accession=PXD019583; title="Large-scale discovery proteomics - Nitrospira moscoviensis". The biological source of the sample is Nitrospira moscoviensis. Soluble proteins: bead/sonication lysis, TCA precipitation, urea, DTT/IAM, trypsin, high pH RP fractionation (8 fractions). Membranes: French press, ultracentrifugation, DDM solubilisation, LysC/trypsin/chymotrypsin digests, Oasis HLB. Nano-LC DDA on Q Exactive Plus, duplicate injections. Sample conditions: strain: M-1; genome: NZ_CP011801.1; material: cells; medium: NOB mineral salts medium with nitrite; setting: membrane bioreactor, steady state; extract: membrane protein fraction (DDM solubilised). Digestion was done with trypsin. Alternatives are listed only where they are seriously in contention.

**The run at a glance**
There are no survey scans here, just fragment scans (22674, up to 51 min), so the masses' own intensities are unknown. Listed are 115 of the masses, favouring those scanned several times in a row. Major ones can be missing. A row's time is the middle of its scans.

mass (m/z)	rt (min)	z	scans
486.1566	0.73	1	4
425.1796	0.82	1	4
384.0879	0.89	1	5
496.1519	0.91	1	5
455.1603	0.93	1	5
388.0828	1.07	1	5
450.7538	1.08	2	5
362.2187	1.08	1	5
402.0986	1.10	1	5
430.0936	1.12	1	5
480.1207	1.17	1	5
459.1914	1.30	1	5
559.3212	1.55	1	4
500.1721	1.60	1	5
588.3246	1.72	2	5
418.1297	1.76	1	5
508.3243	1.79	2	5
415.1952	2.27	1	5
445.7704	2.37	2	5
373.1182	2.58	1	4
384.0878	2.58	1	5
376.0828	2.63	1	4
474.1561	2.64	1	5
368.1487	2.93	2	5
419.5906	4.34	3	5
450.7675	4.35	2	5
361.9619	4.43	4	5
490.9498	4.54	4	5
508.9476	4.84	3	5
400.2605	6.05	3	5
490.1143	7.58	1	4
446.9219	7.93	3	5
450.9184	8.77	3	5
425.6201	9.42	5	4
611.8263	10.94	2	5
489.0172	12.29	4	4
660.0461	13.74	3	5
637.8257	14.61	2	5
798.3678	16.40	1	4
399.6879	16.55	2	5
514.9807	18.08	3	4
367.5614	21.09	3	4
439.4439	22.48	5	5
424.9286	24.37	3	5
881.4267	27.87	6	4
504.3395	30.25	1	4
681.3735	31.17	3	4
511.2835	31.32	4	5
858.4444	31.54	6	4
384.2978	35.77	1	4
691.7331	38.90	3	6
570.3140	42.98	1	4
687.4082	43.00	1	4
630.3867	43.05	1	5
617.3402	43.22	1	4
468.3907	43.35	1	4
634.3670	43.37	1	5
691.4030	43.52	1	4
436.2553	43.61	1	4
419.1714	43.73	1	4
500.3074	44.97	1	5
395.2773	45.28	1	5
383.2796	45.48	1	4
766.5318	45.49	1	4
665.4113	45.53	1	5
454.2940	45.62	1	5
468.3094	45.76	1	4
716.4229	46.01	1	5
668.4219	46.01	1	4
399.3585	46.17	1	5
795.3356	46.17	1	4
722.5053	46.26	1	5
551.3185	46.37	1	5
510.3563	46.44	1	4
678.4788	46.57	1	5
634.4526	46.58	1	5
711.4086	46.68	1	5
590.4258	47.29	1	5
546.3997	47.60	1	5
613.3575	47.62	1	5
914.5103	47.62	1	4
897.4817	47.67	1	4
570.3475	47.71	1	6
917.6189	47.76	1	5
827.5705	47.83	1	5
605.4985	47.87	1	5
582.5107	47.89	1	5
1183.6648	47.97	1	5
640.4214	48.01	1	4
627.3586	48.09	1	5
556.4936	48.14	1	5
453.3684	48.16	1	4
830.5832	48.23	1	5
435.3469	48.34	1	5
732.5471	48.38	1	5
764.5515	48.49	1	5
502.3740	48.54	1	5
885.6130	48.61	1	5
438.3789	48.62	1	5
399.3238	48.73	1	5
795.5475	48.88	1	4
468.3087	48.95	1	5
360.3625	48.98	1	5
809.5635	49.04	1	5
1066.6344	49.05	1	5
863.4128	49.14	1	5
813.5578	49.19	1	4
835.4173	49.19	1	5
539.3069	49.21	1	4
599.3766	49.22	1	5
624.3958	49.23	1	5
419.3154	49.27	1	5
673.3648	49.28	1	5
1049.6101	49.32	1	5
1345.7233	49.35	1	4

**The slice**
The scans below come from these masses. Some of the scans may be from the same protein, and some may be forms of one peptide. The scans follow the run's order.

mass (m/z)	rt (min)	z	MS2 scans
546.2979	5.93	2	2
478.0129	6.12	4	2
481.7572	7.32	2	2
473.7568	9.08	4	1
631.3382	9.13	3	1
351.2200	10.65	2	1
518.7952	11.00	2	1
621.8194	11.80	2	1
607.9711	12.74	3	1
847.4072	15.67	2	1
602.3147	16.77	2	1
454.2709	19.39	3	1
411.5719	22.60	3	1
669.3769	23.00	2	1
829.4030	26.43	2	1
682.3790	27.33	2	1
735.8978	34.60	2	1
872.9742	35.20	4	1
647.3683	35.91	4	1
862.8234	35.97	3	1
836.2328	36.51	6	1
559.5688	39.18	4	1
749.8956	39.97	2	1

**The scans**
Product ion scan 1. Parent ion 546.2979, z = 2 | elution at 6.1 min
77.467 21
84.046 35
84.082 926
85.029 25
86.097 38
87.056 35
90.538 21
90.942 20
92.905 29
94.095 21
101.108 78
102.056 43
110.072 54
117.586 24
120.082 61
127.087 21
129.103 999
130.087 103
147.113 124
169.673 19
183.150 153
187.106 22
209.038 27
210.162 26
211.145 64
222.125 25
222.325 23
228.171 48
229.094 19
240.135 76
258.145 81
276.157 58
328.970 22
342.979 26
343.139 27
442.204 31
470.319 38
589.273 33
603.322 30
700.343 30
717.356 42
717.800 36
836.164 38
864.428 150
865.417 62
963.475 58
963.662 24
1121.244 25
Peptide call: KVFNNNVEK 0.99
Protein: Small ribosomal subunit protein bS21 (rpsU, A0A0K2GJ41)
Labelled peaks:
| m/z | ion |
|---|---|
| 129.103 | y1-H2O |
| 84.082 | immonium K-NH3 |
| 864.428 | y7 |
| 147.113 | y1 |
| 130.087 | y1-NH3 |
| 258.145 | y2-H2O |
| 101.108 | a1 |
| 211.145 | b2-NH3 |
| 120.082 | immonium F |
| 276.157 | y2 |
| 963.475 | y8 |
| 228.171 | b2 |
| 102.056 | immonium E |
| 717.356 | b6 |
| 87.056 | immonium N |
| 84.046 | immonium E-H2O |
| 442.204 | internal NNNV |
| 603.322 | b5 |
| 700.343 | b6-NH3 |
| 343.139 | internal NNN |
| 210.162 | b2-H2O |

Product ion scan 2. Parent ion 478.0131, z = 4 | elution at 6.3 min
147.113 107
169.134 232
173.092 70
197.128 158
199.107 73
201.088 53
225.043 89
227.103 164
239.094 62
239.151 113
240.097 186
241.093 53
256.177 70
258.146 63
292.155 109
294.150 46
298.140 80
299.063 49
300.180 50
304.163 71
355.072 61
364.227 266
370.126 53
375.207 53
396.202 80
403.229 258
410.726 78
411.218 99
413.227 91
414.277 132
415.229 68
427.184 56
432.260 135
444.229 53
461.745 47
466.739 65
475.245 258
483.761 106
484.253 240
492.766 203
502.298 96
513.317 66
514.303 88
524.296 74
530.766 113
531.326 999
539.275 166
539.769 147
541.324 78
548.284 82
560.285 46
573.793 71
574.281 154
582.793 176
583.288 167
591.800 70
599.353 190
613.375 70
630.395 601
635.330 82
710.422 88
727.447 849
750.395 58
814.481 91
Peptide call: QQRKPEAEQSPVVREK 0.99
Protein: Putative TonB-dependent receptor (NITMOv2_0554, A0A0K2G7T3)
Labelled peaks:
| m/z | ion |
|---|---|
| 531.326 | y4 |
| 727.447 | y6 |
| 630.395 | y5 |
| 364.227 | y6^2 |
| 475.245 | b8-H2O^2 |
| 484.253 | b8^2 |
| 169.134 | internal PV-CO |
| 240.097 | b2-NH3 |
| 582.793 | b10-H2O^2 |
| 583.288 | b10-NH3^2 |
| 539.275 | b9-H2O^2 |
| 227.103 | internal PE |
| 197.128 | internal PV |
| 539.769 | b9-NH3^2 |
| 432.260 | y3 |
| 147.113 | y1 |
| 411.218 | b7-NH3^2 |
| 413.227 | b3 |
| 814.481 | y7 |
| 514.303 | y4-NH3 |
| 710.422 | y6-NH3 |
| 548.284 | b9^2 |
| 298.140 | internal PEA |
| 396.202 | b3-NH3 |
| 410.726 | b7-H2O^2 |
| 541.324 | b4 |
| 524.296 | b4-NH3 |
| 199.107 | internal PE-CO |
| 613.375 | y5-NH3 |
| 173.092 | internal EA-CO |
| 256.177 | internal VR |
| 591.800 | b10^2 |
| 415.229 | y3-NH3 |
| 513.317 | y4-H2O |
| 258.146 | y2-H2O |
| 750.395 | b6-NH3 |
| 427.184 | internal PEAE |
| 201.088 | internal EA |
| 375.207 | b6-H2O^2 |

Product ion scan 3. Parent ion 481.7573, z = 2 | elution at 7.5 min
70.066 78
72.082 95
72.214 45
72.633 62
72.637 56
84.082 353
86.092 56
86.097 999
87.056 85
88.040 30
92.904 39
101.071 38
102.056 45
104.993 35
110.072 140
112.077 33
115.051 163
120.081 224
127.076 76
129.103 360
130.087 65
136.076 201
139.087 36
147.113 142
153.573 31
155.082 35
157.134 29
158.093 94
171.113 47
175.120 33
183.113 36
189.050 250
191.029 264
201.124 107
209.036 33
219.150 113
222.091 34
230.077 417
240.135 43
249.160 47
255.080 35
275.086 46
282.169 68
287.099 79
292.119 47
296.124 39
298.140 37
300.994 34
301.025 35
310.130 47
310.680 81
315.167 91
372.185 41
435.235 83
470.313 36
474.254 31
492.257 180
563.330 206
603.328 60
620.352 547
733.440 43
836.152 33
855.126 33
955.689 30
Peptide call: GGDLGPYRK 0.80 or none of these 0.20
Protein: peptidylprolyl isomerase (NITMOv2_4628, A0A0K2GJH1), if the peptide is right
Labelled peaks:
| m/z | ion |
|---|---|
| 86.097 | immonium L/I |
| 620.352 | y5 |
| 230.077 | b3 |
| 129.103 | y1-H2O |
| 84.082 | immonium K-NH3 |
| 563.330 | y4 |
| 136.076 | immonium Y |
| 115.051 | b2 |
| 147.113 | y1 |
| 87.056 | a2 |
| 310.680 | y5^2 |
| 70.066 | immonium P |
| 282.169 | y4^2 |
| 130.087 | y1-NH3 |
| 603.328 | y5-NH3 |
| 171.113 | internal LG |
| 733.440 | y6 |
| 155.082 | internal GP |
| 88.040 | immonium D |

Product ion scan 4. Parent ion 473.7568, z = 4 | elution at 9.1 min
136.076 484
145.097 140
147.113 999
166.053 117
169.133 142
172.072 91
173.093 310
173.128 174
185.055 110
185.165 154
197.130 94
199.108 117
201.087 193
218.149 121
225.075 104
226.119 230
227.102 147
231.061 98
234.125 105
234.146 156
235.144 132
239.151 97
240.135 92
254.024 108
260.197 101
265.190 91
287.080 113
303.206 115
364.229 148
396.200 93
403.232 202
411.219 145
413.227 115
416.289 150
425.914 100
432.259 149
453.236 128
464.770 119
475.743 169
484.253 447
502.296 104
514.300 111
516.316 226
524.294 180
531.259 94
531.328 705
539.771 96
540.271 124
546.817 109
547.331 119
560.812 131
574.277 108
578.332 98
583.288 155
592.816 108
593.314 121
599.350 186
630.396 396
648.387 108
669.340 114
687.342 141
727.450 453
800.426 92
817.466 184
Relative to scan 2, this peptide measures about 17.03 Da lighter. Shared peaks include that scan's y1, y3, y4, y5, y6 and y6^2. Shifted by that mass, divided by the ion's charge: that scan's b3 to 396.200, b4 to 524.294, b8^2 to 475.743, b9^2 to 539.771, b10^2 to 583.288.
Peptide call: [Gln->pyro-Glu]-QQRKPEAEQSPVVREK 0.99
Protein: Putative TonB-dependent receptor (NITMOv2_0554, A0A0K2G7T3)
Labelled peaks:
| m/z | ion |
|---|---|
| 147.113 | y1 |
| 531.328 | y4 |
| 727.450 | y6 |
| 630.396 | y5 |
| 524.294 | b4 |
| 475.743 | b8^2 |
| 583.288 | b10^2 |
| 432.259 | y3 |
| 364.229 | y6^2 |
| 411.219 | b7^2 |
| 540.271 | b9^2 13C |
| 514.300 | y4-NH3 |
| 574.277 | b10-H2O^2 |
| 539.771 | b9^2 |
| 531.259 | b9-NH3^2 |
| 396.200 | b3 |
| 800.426 | b14-NH3^2 |

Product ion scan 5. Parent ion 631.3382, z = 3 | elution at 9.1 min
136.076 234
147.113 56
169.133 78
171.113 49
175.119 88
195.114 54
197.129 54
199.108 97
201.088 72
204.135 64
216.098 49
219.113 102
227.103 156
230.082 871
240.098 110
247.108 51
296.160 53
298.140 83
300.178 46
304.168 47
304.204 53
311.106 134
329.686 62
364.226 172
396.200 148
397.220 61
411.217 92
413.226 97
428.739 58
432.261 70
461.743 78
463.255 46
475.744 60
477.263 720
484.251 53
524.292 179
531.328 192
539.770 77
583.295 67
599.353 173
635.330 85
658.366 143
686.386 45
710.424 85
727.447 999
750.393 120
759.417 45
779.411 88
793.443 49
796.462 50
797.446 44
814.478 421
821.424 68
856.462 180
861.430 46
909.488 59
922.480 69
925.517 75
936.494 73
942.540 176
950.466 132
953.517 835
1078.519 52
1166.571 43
Same neutral mass as scan 4, at another charge and at about the same time. Recurring here: that scan's b8^2, b9^2, b10^2, y1, y3, y4, y6 and y6^2.
Peptide call: [Gln->pyro-Glu]-QQRKPEAEQSPVVREK 0.99
Protein: Putative TonB-dependent receptor (NITMOv2_0554, A0A0K2G7T3)
Labelled peaks:
| m/z | ion |
|---|---|
| 727.447 | y6 |
| 814.478 | y7 |
| 531.328 | y4 |
| 524.292 | b4 |
| 942.540 | y8 |
| 364.226 | y6^2 |
| 396.200 | b3 |
| 950.466 | b8 |
| 750.393 | b6 |
| 240.098 | b2 |
| 411.217 | b7^2 |
| 710.424 | y6-NH3 |
| 298.140 | internal PEA |
| 539.770 | b9^2 |
| 925.517 | y8-NH3 |
| 432.261 | y3 |
| 922.480 | a8 |
| 821.424 | b7 |
| 583.295 | b10^2 |
| 475.744 | b8^2 |
| 147.113 | y1 |
| 1078.519 | b9 |
| 796.462 | y7-H2O |
| 463.255 | y8-NH3^2 |
| 797.446 | y7-NH3 |

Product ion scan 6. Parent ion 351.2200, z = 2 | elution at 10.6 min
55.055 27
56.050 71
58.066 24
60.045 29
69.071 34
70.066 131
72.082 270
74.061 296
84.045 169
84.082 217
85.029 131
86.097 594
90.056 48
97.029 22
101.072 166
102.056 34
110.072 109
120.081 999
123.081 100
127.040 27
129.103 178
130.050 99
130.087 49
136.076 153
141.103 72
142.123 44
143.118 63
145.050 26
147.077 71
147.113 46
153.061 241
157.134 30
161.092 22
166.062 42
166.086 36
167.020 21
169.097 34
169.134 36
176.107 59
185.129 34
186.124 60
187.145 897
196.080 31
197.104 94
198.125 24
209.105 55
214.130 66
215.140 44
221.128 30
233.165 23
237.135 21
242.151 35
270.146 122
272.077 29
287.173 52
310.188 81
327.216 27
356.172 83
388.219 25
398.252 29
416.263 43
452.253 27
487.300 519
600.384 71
Peptide call: TLAAAVR 0.85 or none of these 0.15
Protein: Haem-binding uptake Tiki superfamily ChaN domain-containing protein (NITMOv2_0262, A0A0K2G6V1)
Labelled peaks:
| m/z | ion |
|---|---|
| 187.145 | a2 |
| 86.097 | immonium L/I |
| 487.300 | y5 |
| 74.061 | a1 |
| 72.082 | immonium V |
| 600.384 | y6 |
| 215.140 | b2 |
| 416.263 | y4 |
| 242.151 | internal AAV |
| 398.252 | y4-H2O |
| 327.216 | y3-H2O |

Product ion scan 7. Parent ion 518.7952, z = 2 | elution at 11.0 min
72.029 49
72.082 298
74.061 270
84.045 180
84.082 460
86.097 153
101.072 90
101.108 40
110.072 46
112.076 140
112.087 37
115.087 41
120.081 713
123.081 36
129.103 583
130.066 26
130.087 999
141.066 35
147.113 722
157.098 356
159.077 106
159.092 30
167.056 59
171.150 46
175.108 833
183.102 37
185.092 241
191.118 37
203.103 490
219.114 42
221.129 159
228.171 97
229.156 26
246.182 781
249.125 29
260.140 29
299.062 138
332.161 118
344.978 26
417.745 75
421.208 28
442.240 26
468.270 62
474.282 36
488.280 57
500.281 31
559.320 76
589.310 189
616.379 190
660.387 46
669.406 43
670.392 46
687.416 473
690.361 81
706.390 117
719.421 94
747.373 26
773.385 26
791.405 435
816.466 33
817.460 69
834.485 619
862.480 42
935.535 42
Peptide call: TTFAVRDVK 0.99
Protein: Putative TonB-dependent receptor (NITMOv2_0554, A0A0K2G7T3)
Labelled peaks:
| m/z | ion |
|---|---|
| 130.087 | y1-NH3 |
| 175.108 | a2 |
| 246.182 | y2 |
| 147.113 | y1 |
| 120.081 | immonium F |
| 834.485 | y7 |
| 129.103 | y1-H2O |
| 203.103 | b2 |
| 687.416 | y6 |
| 84.082 | immonium K-NH3 |
| 791.405 | b7 |
| 72.082 | immonium V |
| 74.061 | a1 |
| 185.092 | b2-H2O |
| 616.379 | y5 |
| 221.129 | internal TF-CO |
| 332.161 | b3-H2O |
| 228.171 | y2-H2O |
| 417.745 | y7^2 |
| 817.460 | y7-NH3 |
| 468.270 | y8^2 |
| 670.392 | y6-NH3 |
| 669.406 | y6-H2O |
| 935.535 | y8 |
| 219.114 | internal FA |
| 101.108 | immonium K |
| 191.118 | internal FA-CO |
| 112.087 | immonium R-NH3 |
| 474.282 | internal FAVR |
| 816.466 | y7-H2O |
| 500.281 | y4-NH3 |
| 249.125 | internal TF |
| 421.208 | b4 |
| 229.156 | y2-NH3 |
| 442.240 | internal AVRD |

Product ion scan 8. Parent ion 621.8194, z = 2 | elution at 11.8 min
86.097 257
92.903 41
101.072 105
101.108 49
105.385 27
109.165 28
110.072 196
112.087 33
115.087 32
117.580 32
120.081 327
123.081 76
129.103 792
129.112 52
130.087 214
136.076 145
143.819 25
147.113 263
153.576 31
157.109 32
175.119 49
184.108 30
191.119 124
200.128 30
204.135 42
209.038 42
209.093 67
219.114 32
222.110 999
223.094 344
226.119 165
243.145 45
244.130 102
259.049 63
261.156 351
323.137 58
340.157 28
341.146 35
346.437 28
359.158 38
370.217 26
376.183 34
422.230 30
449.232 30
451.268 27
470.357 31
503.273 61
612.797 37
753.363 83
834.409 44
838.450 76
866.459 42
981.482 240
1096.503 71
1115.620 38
Peptide call: FAQRYSIDNK at M+1 0.99
Protein: peptidylprolyl isomerase (NITMOv2_4628, A0A0K2GJH1)
Labelled peaks:
| m/z | ion |
|---|---|
| 129.103 | y1-H2O |
| 261.156 | y2 |
| 120.081 | immonium F |
| 147.113 | y1 |
| 86.097 | immonium L/I |
| 981.482 | b8 |
| 130.087 | y1-NH3 |
| 136.076 | immonium Y |
| 191.119 | a2 |
| 101.072 | immonium Q |
| 244.130 | y2-NH3 |
| 753.363 | b6 |
| 503.273 | b4 |
| 101.108 | immonium K |
| 243.145 | y2-H2O |
| 866.459 | b7 |
| 359.158 | y3-NH3 |
| 376.183 | y3 |
| 112.087 | immonium R-NH3 |
| 219.114 | b2 |

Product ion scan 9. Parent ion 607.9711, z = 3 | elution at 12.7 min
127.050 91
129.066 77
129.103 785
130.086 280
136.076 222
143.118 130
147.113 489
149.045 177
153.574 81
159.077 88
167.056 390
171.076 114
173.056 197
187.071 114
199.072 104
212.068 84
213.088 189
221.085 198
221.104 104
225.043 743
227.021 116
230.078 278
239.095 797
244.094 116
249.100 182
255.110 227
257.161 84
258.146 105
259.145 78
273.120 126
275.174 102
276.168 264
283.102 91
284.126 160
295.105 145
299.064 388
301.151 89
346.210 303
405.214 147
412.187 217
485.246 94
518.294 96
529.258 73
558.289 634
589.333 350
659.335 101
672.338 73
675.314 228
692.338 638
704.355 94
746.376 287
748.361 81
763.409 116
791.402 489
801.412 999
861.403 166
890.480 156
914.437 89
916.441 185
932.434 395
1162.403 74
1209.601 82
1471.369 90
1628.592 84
Peptide call: KYAASGNVVADSTPDAQK 0.99
Protein: Putative TonB-dependent receptor (NITMOv2_0554, A0A0K2G7T3)
Labelled peaks:
| m/z | ion |
|---|---|
| 129.103 | y1-H2O |
| 692.338 | b7 |
| 558.289 | y5 |
| 791.402 | b8 |
| 147.113 | y1 |
| 932.434 | y9 |
| 346.210 | y3 |
| 746.376 | y7 |
| 130.086 | y1-NH3 |
| 675.314 | b7-NH3 |
| 136.076 | immonium Y |
| 412.187 | internal PDAQ |
| 861.403 | y8 |
| 284.126 | internal PDA |
| 890.480 | b9 |
| 763.409 | a8 |
| 258.146 | y2-NH3 |
| 275.174 | y2 |
| 659.335 | y6 |
| 914.437 | y9-H2O |
| 257.161 | y2-H2O |
| 672.338 | b14-H2O^2 |

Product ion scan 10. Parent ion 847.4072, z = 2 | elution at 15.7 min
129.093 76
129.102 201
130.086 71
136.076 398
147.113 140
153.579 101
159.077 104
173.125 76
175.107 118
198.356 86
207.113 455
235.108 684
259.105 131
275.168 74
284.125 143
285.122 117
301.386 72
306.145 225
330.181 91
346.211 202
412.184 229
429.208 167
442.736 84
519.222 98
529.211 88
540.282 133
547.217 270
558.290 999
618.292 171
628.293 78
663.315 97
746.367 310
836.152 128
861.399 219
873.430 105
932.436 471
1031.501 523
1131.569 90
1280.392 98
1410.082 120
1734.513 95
Relative to scan 9, this peptide measures about 128.09 Da lighter. Shared peaks include that scan's y1, y2, y3, y5, y7, y8 and y9. Shifted by that mass: that scan's b8 to 663.315 (b7 here).
Peptide call: YAASGNVVADSTPDAQK 0.99
Protein: Putative TonB-dependent receptor (NITMOv2_0554, A0A0K2G7T3)
Labelled peaks:
| m/z | ion |
|---|---|
| 558.290 | y5 |
| 235.108 | b2 |
| 1031.501 | y10 |
| 932.436 | y9 |
| 207.113 | a2 |
| 136.076 | immonium Y |
| 746.367 | y7 |
| 547.217 | b6-NH3 |
| 412.184 | internal PDAQ |
| 306.145 | b3 |
| 861.399 | y8 |
| 346.211 | y3 |
| 129.102 | y1-H2O |
| 284.125 | internal PDA |
| 147.113 | y1 |
| 540.282 | y5-H2O |
| 259.105 | internal SGN |
| 159.077 | internal AS |
| 663.315 | b7 |
| 275.168 | y2 |
| 130.086 | y1-NH3 |

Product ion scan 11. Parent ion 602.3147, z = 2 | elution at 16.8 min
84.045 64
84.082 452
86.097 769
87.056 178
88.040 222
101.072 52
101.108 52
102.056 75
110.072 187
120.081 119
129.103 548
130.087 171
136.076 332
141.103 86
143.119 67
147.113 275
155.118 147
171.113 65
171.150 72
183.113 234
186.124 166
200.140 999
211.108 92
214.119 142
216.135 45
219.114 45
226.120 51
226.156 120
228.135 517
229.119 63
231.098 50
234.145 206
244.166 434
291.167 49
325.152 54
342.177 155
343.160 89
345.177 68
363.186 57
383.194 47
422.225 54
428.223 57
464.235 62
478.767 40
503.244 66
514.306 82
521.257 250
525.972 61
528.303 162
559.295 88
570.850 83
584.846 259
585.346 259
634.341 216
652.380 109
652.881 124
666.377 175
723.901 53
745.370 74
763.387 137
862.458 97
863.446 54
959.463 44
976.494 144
Peptide call: NLNVEIGTESK 0.99
Protein: Putative TonB-dependent receptor (NITMOv2_0554, A0A0K2G7T3)
Labelled peaks:
| m/z | ion |
|---|---|
| 200.140 | a2 |
| 86.097 | immonium L/I |
| 129.103 | y1-H2O |
| 228.135 | b2 |
| 84.082 | immonium K-NH3 |
| 147.113 | y1 |
| 521.257 | y5 |
| 634.341 | y6 |
| 234.145 | y2 |
| 87.056 | a1 |
| 130.087 | y1-NH3 |
| 186.124 | internal NV-CO |
| 342.177 | b3 |
| 976.494 | y9 |
| 214.119 | internal NV |
| 763.387 | y7 |
| 862.458 | y8 |
| 211.108 | b2-NH3 |
| 343.160 | internal NVE |
| 102.056 | immonium E |
| 745.370 | y7-H2O |
| 345.177 | y3-H2O |
| 143.119 | internal IG-CO |
| 503.244 | y5-H2O |
| 171.113 | internal IG |
| 84.045 | immonium E-H2O |
| 229.119 | internal VE |
| 464.235 | y4 |
| 363.186 | y3 |
| 325.152 | b3-NH3 |
| 101.108 | immonium K |
| 231.098 | internal TE |
| 216.135 | y2-H2O |
| 959.463 | y9-NH3 |

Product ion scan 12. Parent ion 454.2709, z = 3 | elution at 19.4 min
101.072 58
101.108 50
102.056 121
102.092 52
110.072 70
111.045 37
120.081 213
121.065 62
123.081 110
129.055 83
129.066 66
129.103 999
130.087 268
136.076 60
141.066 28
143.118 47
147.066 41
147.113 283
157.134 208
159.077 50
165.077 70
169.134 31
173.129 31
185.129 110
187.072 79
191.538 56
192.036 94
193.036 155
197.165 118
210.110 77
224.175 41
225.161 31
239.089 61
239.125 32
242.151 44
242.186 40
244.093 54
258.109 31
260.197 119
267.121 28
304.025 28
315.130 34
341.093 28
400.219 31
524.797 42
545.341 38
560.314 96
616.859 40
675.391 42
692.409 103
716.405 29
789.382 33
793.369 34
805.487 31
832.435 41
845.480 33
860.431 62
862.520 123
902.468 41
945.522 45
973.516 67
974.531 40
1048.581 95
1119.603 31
Peptide call: KLAGEGLFRELK 0.99
Protein: Small ribosomal subunit protein bS21 (rpsU, A0A0K2GJ41)
Labelled peaks:
| m/z | ion |
|---|---|
| 129.103 | y1-H2O |
| 147.113 | y1 |
| 130.087 | y1-NH3 |
| 120.081 | immonium F |
| 862.520 | y7 |
| 102.056 | immonium E |
| 260.197 | y2 |
| 692.409 | y5 |
| 560.314 | y10^2 |
| 1048.581 | y9 |
| 244.093 | internal GEG |
| 101.108 | a1 |
| 242.151 | internal LAG |
| 675.391 | y5-NH3 |
| 524.797 | y9^2 |
| 224.175 | b2-H2O |
| 616.859 | y11^2 |
| 242.186 | b2 |
| 974.531 | y8-NH3 |
| 545.341 | y4 |
| 315.130 | internal AGEG |
| 845.480 | y7-NH3 |
| 1119.603 | y10 |
| 258.109 | internal AGE |
| 400.219 | b8-NH3^2 |
| 805.487 | y6 |
| 225.161 | b2-NH3 |

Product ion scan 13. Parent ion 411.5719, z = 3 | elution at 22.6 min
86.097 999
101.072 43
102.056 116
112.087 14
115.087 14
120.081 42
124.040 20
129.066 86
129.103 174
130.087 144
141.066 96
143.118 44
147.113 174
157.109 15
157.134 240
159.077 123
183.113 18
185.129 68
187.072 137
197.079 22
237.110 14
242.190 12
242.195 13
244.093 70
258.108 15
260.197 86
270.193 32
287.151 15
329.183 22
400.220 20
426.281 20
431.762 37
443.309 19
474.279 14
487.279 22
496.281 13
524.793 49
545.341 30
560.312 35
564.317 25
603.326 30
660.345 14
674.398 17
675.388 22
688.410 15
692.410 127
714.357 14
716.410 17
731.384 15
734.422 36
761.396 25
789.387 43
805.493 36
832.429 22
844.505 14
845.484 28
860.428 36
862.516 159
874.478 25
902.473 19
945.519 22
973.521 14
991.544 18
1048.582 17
Against scan 12, this peptide measures about 128.10 Da lighter. The peaks in common include scan 12's y2, y4, y5, y6, y7, y9, y9^2 and y10^2.
Peptide call: LAGEGLFRELK 0.99
Protein: Small ribosomal subunit protein bS21 (rpsU, A0A0K2GJ41)
Labelled peaks:
| m/z | ion |
|---|---|
| 86.097 | immonium L/I |
| 157.134 | a2 |
| 129.103 | y1-H2O |
| 147.113 | y1 |
| 862.516 | y7 |
| 130.087 | y1-NH3 |
| 187.072 | internal GE |
| 692.410 | y5 |
| 159.077 | internal GE-CO |
| 102.056 | immonium E |
| 129.066 | internal AG |
| 260.197 | y2 |
| 244.093 | internal GEG |
| 185.129 | b2 |
| 524.793 | y9^2 |
| 101.072 | internal AG-CO |
| 120.081 | immonium F |
| 431.762 | y7^2 |
| 805.493 | y6 |
| 560.312 | y10^2 |
| 545.341 | y4 |
| 845.484 | y7-NH3 |
| 487.279 | y8-H2O^2 |
| 675.388 | y5-NH3 |
| 674.398 | y5-H2O |
| 1048.582 | y9 |
| 258.108 | internal AGE |
| 844.505 | y7-H2O |
| 474.279 | internal GLFR |
| 112.087 | immonium R-NH3 |
| 496.281 | y8^2 |

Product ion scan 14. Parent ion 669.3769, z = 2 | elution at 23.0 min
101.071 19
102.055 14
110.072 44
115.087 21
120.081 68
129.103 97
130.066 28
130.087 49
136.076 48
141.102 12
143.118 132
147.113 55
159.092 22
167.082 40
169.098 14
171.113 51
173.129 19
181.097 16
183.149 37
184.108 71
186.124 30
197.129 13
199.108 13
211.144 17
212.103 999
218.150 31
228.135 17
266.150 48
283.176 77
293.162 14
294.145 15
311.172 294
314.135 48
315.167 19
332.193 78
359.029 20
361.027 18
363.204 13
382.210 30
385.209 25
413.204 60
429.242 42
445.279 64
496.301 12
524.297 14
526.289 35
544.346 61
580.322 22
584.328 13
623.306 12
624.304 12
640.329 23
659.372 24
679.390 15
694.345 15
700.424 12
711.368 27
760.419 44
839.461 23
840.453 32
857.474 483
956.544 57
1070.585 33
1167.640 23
Peptide call: AVPNVPTDVLNAK 0.99
Protein: Putative TonB-dependent receptor (NITMOv2_0554, A0A0K2G7T3)
Labelled peaks:
| m/z | ion |
|---|---|
| 857.474 | y8 |
| 311.172 | internal VPN |
| 143.118 | a2 |
| 129.103 | y1-H2O |
| 332.193 | y3 |
| 445.279 | y4 |
| 544.346 | y5 |
| 413.204 | internal VPTD |
| 956.544 | y9 |
| 147.113 | y1 |
| 171.113 | b2 |
| 130.087 | y1-NH3 |
| 314.135 | internal PTD |
| 760.419 | y7 |
| 429.242 | y8^2 |
| 526.289 | internal PTDVL |
| 1070.585 | y10 |
| 840.453 | y8-NH3 |
| 218.150 | y2 |
| 382.210 | b4 |
| 659.372 | y6 |
| 1167.640 | y11 |
| 640.329 | internal PTDVLN |
| 839.461 | y8-H2O |
| 315.167 | y3-NH3 |
| 584.328 | y11^2 |
| 624.304 | internal PNVPTD |

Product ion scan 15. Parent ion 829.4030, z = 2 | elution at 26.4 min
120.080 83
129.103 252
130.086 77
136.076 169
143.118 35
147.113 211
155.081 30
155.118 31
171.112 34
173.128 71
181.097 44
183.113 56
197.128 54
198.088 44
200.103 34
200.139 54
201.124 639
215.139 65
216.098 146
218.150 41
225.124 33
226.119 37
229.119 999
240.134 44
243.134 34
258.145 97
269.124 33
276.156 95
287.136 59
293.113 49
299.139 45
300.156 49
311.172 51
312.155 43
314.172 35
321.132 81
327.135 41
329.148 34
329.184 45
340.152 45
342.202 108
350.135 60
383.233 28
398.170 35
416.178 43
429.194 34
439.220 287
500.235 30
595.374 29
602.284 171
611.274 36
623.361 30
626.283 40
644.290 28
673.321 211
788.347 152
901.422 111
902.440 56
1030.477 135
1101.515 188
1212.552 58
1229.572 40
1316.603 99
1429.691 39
Peptide call: VELSQAELDAYYEK 0.99
Protein: peptidylprolyl isomerase (NITMOv2_4628, A0A0K2GJH1)
Labelled peaks:
| m/z | ion |
|---|---|
| 229.119 | b2 |
| 201.124 | a2 |
| 439.220 | y3 |
| 129.103 | y1-H2O |
| 147.113 | y1 |
| 673.321 | y5 |
| 1101.515 | y9 |
| 602.284 | y4 |
| 136.076 | immonium Y |
| 788.347 | y6 |
| 216.098 | internal SQ |
| 1030.477 | y8 |
| 342.202 | b3 |
| 1316.603 | y11 |
| 258.145 | y2-H2O |
| 276.156 | y2 |
| 130.086 | y1-NH3 |
| 215.139 | internal EL-CO |
| 350.135 | internal DAY |
| 287.136 | internal SQA |
| 1212.552 | y10-NH3 |
| 311.172 | internal LSQ-H2O |
| 293.113 | internal YE |
| 300.156 | internal LDA |
| 329.184 | internal LSQ |
| 299.139 | internal YY-CO |
| 198.088 | internal SQ-H2O |
| 416.178 | internal SQAE |
| 327.135 | internal YY |
| 1229.572 | y10 |
| 1429.691 | y12 |
| 398.170 | internal AYY |
| 314.172 | internal AEL |
| 243.134 | internal EL |
| 200.103 | internal QA |
| 329.148 | internal QAE |
| 225.124 | internal EL-H2O |
| 269.124 | internal SQA-H2O |

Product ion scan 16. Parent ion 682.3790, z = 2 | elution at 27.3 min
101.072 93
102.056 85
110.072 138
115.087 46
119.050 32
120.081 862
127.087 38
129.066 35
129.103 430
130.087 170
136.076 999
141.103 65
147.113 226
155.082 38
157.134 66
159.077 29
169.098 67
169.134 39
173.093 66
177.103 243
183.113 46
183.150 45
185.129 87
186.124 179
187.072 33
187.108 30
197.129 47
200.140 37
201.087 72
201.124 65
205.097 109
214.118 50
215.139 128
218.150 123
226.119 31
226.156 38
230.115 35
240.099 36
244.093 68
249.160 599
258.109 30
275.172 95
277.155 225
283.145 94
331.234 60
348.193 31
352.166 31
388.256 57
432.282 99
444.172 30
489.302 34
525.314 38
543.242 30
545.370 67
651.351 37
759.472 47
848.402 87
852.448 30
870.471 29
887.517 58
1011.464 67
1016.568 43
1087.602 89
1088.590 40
Peptide call: YLAEQDVLTLAK 0.99
Protein: Putative dihydroflavonol-4-reductase (dfrA, A0A0K2G7R6)
Labelled peaks:
| m/z | ion |
|---|---|
| 136.076 | immonium Y |
| 249.160 | a2 |
| 129.103 | y1-H2O |
| 147.113 | y1 |
| 277.155 | b2 |
| 130.087 | y1-NH3 |
| 215.139 | internal LT |
| 218.150 | y2 |
| 432.282 | y4 |
| 101.072 | immonium Q |
| 1087.602 | y10 |
| 185.129 | internal LA |
| 102.056 | immonium E |
| 201.087 | internal AE |
| 244.093 | internal QD |
| 545.370 | y5 |
| 157.134 | internal LA-CO |
| 173.093 | internal AE-CO |
| 201.124 | y2-NH3 |
| 331.234 | y3 |
| 887.517 | y8 |
| 197.129 | internal LT-H2O |
| 1016.568 | y9 |
| 200.140 | y2-H2O |
| 240.099 | internal EQ-H2O |
| 230.115 | internal EQ-CO |
| 348.193 | b3 |
| 444.172 | internal AEQD |
| 258.109 | internal EQ |
Probable co-eluting peptide: GFFYDDETLGAK [z=2] - b2 205.097, y3 275.172, b3 352.166, y4 388.256, y5 489.302, y8 848.402, y9 1011.464

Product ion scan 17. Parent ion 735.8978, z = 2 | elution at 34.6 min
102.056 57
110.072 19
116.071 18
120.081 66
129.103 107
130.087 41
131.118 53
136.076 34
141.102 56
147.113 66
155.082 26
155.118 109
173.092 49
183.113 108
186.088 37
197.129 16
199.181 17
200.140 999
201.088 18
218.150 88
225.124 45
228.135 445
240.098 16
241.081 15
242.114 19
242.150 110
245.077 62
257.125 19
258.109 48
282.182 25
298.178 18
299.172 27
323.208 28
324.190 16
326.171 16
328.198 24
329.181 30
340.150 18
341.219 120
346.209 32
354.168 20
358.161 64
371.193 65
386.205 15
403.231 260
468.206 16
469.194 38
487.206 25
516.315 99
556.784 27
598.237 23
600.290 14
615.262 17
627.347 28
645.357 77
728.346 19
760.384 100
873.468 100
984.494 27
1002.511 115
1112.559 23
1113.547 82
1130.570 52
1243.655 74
Peptide call: NILQELDEIGQAK 0.99
Protein: Putative TonB-dependent receptor (NITMOv2_0554, A0A0K2G7T3)
Labelled peaks:
| m/z | ion |
|---|---|
| 200.140 | a2 |
| 228.135 | b2 |
| 403.231 | y4 |
| 341.219 | b3 |
| 1002.511 | y9 |
| 242.150 | internal LQ |
| 129.103 | y1-H2O |
| 760.384 | y7 |
| 873.468 | y8 |
| 516.315 | y5 |
| 218.150 | y2 |
| 1113.547 | y10-NH3 |
| 645.357 | y6 |
| 1243.655 | y11 |
| 147.113 | y1 |
| 371.193 | internal LQE |
| 358.161 | internal ELD |
| 245.077 | internal DE |
| 102.056 | immonium E |
| 1130.570 | y10 |
| 258.109 | internal QE |
| 130.087 | y1-NH3 |
| 186.088 | internal GQ |
| 346.209 | y3 |
| 329.181 | y3-NH3 |
| 323.208 | b3-H2O |
| 627.347 | y6-H2O |
| 556.784 | y10-H2O^2 |
| 984.494 | y9-H2O |
| 299.172 | internal IGQ |
| 487.206 | internal ELDE |
| 328.198 | y3-H2O |
| 1112.559 | y10-H2O |
| 257.125 | internal GQA |
| 340.150 | internal ELD-H2O |
| 324.190 | b3-NH3 |
| 240.098 | internal QE-H2O |
| 386.205 | y4-NH3 |

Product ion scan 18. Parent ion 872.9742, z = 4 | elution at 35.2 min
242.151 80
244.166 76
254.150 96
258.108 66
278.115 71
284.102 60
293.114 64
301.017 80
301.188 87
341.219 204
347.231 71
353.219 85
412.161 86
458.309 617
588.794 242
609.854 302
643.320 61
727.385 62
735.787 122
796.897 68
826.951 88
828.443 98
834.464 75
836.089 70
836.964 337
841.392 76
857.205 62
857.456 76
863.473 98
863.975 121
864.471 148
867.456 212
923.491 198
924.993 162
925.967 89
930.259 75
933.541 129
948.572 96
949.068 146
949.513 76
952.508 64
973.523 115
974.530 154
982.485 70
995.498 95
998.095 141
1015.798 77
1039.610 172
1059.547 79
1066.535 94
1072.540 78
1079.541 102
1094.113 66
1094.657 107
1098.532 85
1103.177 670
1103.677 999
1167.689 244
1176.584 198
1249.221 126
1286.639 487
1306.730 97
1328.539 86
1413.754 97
Peptide call: ANWGGEFDNYEPLVTLAQARHLPLRALNPPK at M+1 0.45 or ANWGGEFDN[Deamidated]YEPLVTLAQARHLPLRALNPPK 0.10 or none of these 0.45
Deamidation and a 13C precursor both add about 1 Da.
Protein: Haem-binding uptake Tiki superfamily ChaN domain-containing protein (NITMOv2_0262, A0A0K2G6V1), if the peptide is right
Labelled peaks for the first candidate:
| m/z | ion |
|---|---|
| 1103.677 | y20^2 13C |
| 1103.177 | y20^2 |
| 1167.689 | y21^2 |
| 341.219 | y3 |
| 1176.584 | b21-H2O^2 |
| 949.068 | y17^2 13C |
| 998.095 | y18^2 |
| 1249.221 | y22^2 |
| 735.787 | y20^3 |
| 1094.657 | y20-NH3^2 |
| 948.572 | y17^2 |
| 412.161 | b4-NH3 |
| 244.166 | y2 |

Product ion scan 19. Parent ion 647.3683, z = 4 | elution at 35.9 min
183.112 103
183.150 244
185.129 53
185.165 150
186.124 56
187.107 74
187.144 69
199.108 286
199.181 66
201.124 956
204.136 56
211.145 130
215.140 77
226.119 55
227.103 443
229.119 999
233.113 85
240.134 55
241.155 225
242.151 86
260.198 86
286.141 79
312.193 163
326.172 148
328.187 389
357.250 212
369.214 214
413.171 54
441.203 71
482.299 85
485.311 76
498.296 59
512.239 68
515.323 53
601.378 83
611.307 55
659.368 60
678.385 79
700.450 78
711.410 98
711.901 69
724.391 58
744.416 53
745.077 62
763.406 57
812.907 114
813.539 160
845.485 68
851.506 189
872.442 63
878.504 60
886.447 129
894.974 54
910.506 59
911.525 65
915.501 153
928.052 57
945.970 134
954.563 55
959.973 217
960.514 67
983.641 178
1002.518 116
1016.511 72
Peptide call: DLVIPEVDAVIHQLKPGM[Oxidation]VSAPIK at M+1 0.90
Protein: peptidylprolyl isomerase (NITMOv2_4628, A0A0K2GJH1)
Labelled peaks:
| m/z | ion |
|---|---|
| 229.119 | b2 |
| 201.124 | a2 |
| 328.187 | b3 |
| 369.214 | internal SAPI |
| 357.250 | y3 |
| 851.506 | y9-CH4SO |
| 915.501 | y9 |
| 326.172 | internal PEV |
| 260.198 | y2 |
| 286.141 | internal VDA |
| 512.239 | internal PEVDA |
| 910.506 | y17^2 |
| 498.296 | y5-NH3 |
| 611.307 | internal PEVDAV |
| 515.323 | y5 |

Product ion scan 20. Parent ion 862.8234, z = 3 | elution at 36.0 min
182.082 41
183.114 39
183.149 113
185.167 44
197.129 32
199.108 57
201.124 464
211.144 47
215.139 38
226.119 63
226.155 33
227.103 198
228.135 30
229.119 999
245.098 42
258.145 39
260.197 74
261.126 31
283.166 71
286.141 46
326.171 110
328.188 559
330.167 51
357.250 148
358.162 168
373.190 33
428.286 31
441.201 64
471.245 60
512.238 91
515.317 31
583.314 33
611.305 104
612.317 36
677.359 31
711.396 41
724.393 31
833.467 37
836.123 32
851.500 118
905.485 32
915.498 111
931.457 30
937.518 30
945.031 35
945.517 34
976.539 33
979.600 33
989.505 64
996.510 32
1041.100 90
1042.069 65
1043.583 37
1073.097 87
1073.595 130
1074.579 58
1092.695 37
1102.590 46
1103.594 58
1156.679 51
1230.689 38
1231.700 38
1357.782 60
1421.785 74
Peptide call: DLVIPEVDAVIHQLKPGM[Oxidation]VSAPIK at M+1 0.90
Protein: peptidylprolyl isomerase (NITMOv2_4628, A0A0K2GJH1)
Labelled peaks:
| m/z | ion |
|---|---|
| 229.119 | b2 |
| 328.188 | b3 |
| 201.124 | a2 |
| 227.103 | internal PE |
| 357.250 | y3 |
| 1073.595 | y20^2 13C |
| 851.500 | y9-CH4SO |
| 183.149 | internal IP-CO |
| 915.498 | y9 |
| 326.171 | internal PEV |
| 611.305 | internal PEVDAV |
| 512.238 | internal PEVDA |
| 1073.097 | y20^2 |
| 260.197 | y2 |
| 1421.785 | y13 |
| 441.201 | internal PEVD |
| 199.108 | internal PE-CO |
| 1156.679 | y11 |
| 211.144 | internal IP |
| 286.141 | internal VDA |
| 711.396 | y13^2 |
| 258.145 | internal VSA |
| 1043.583 | y10 |
| 226.155 | internal KP |
| 979.600 | y10-CH4SO |
| 515.317 | y5 |
| 428.286 | y4 |

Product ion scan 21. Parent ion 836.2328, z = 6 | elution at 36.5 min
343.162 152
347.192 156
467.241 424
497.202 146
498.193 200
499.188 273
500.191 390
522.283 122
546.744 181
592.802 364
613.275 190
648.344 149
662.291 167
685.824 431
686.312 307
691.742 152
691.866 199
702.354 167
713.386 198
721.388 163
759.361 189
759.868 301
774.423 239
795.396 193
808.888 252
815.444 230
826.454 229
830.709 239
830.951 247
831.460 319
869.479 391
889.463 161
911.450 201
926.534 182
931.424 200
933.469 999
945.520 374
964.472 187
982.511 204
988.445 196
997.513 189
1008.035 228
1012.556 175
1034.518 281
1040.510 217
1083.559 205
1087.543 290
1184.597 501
Peptide call: not identified

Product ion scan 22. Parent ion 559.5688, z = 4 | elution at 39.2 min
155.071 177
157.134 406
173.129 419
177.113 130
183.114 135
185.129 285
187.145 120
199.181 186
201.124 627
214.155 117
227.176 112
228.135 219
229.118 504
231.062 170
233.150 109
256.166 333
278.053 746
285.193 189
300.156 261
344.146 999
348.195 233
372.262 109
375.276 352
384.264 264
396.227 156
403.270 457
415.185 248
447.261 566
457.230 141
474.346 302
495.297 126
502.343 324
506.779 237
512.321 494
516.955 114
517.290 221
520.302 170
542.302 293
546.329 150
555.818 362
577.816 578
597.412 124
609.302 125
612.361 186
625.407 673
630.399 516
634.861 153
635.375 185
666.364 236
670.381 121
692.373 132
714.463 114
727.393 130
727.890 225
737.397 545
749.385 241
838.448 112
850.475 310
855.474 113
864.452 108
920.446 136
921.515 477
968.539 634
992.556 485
Peptide call: unidentified

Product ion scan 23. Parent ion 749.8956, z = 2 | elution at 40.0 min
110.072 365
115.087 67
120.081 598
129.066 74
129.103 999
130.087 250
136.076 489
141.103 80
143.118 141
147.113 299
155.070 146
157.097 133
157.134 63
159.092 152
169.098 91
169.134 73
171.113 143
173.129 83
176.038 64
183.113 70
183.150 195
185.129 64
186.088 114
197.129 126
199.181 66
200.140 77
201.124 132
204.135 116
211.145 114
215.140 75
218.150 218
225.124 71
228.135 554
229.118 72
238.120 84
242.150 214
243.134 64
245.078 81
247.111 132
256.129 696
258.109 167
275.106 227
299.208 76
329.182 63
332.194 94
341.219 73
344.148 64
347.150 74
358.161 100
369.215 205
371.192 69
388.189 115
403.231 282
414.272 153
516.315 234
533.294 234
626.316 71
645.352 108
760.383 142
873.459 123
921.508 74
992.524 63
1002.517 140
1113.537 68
Relative to scan 17, the neutral mass is about 28.00 Da heavier. Recurring here: that scan's y1, y2, y4, y5, y6, y7 and y9. Shifted by that mass: scan 17's b2 to 256.129, b3 to 369.215.
Peptide call: [Formyl]-NILQELDEIGQAK 0.85 or none of these 0.15
Protein: Putative TonB-dependent receptor (NITMOv2_0554, A0A0K2G7T3)
Labelled peaks:
| m/z | ion |
|---|---|
| 129.103 | y1-H2O |
| 256.129 | b2 |
| 228.135 | a2 |
| 147.113 | y1 |
| 403.231 | y4 |
| 130.087 | y1-NH3 |
| 516.315 | y5 |
| 218.150 | y2 |
| 369.215 | b3 |
| 760.383 | y7 |
| 1002.517 | y9 |
| 201.124 | y2-NH3 |
| 645.352 | y6 |
| 358.161 | internal ELD |
| 238.120 | b2-H2O |
| 200.140 | y2-H2O |
| 341.219 | a3 |
| 626.316 | b5 |
| 371.192 | internal LQE |
| 1113.537 | y10-NH3 |
| 329.182 | y3-NH3 |

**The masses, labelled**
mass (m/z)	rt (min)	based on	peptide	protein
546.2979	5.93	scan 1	KVFNNNVEK	rpsU
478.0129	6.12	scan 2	QQRKPEAEQSPVVREK	Putative TonB-dependent receptor (A0A0K2G7T3)
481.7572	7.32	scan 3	GGDLGPYRK (uncertain)	peptidylprolyl isomerase (A0A0K2GJH1), if the peptide is right
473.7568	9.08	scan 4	[Gln->pyro-Glu]-QQRKPEAEQSPVVREK	Putative TonB-dependent receptor (A0A0K2G7T3)
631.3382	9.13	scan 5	[Gln->pyro-Glu]-QQRKPEAEQSPVVREK	Putative TonB-dependent receptor (A0A0K2G7T3)
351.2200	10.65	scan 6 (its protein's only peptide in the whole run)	TLAAAVR	Haem-binding uptake Tiki superfamily ChaN domain-containing protein (A0A0K2G6V1) (rests on one peptide)
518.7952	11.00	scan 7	TTFAVRDVK	Putative TonB-dependent receptor (A0A0K2G7T3)
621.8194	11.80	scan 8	FAQRYSIDNK at M+1	peptidylprolyl isomerase (A0A0K2GJH1)
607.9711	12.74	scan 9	KYAASGNVVADSTPDAQK	Putative TonB-dependent receptor (A0A0K2G7T3)
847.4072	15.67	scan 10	YAASGNVVADSTPDAQK	Putative TonB-dependent receptor (A0A0K2G7T3)
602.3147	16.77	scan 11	NLNVEIGTESK	Putative TonB-dependent receptor (A0A0K2G7T3)
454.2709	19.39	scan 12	KLAGEGLFRELK	rpsU
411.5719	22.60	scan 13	LAGEGLFRELK	rpsU
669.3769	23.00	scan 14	AVPNVPTDVLNAK	Putative TonB-dependent receptor (A0A0K2G7T3)
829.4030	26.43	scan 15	VELSQAELDAYYEK	peptidylprolyl isomerase (A0A0K2GJH1)
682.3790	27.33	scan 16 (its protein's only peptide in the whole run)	YLAEQDVLTLAK	dfrA (rests on one peptide)
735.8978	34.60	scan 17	NILQELDEIGQAK	Putative TonB-dependent receptor (A0A0K2G7T3)
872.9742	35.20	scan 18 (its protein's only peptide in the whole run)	ANWGGEFDNYEPLVTLAQARHLPLRALNPPK at M+1 (only a guess)	Haem-binding uptake Tiki superfamily ChaN domain-containing protein (A0A0K2G6V1), if the peptide is right (rests on one peptide)
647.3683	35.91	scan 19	DLVIPEVDAVIHQLKPGM[Oxidation]VSAPIK at M+1	peptidylprolyl isomerase (A0A0K2GJH1)
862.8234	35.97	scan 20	DLVIPEVDAVIHQLKPGM[Oxidation]VSAPIK at M+1	peptidylprolyl isomerase (A0A0K2GJH1)
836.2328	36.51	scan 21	not assigned	-
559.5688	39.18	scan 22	not assigned	-
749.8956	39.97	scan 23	[Formyl]-NILQELDEIGQAK	Putative TonB-dependent receptor (A0A0K2G7T3)

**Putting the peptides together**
- Scans 1, 12 and 13: 3 peptides of Small ribosomal subunit protein bS21 (rpsU, A0A0K2GJ41). These scans cover residues 4-12 and 20-31 of its 64 residues.
- Scans 2, 4, 5, 7, 9, 10, 11, 14, 17 and 23: 7 peptides of Putative TonB-dependent receptor (NITMOv2_0554, A0A0K2G7T3). These scans cover residues 76-104, 188-196, 576-586, 677-689 and 759-776 of its 796 residues.
- Scans 8, 15, 19 and 20: 3 peptides of peptidylprolyl isomerase (NITMOv2_4628, A0A0K2GJH1). These scans cover residues 123-136, 176-185 and 199-222 of its 292 residues. Scan 3 may belong here too.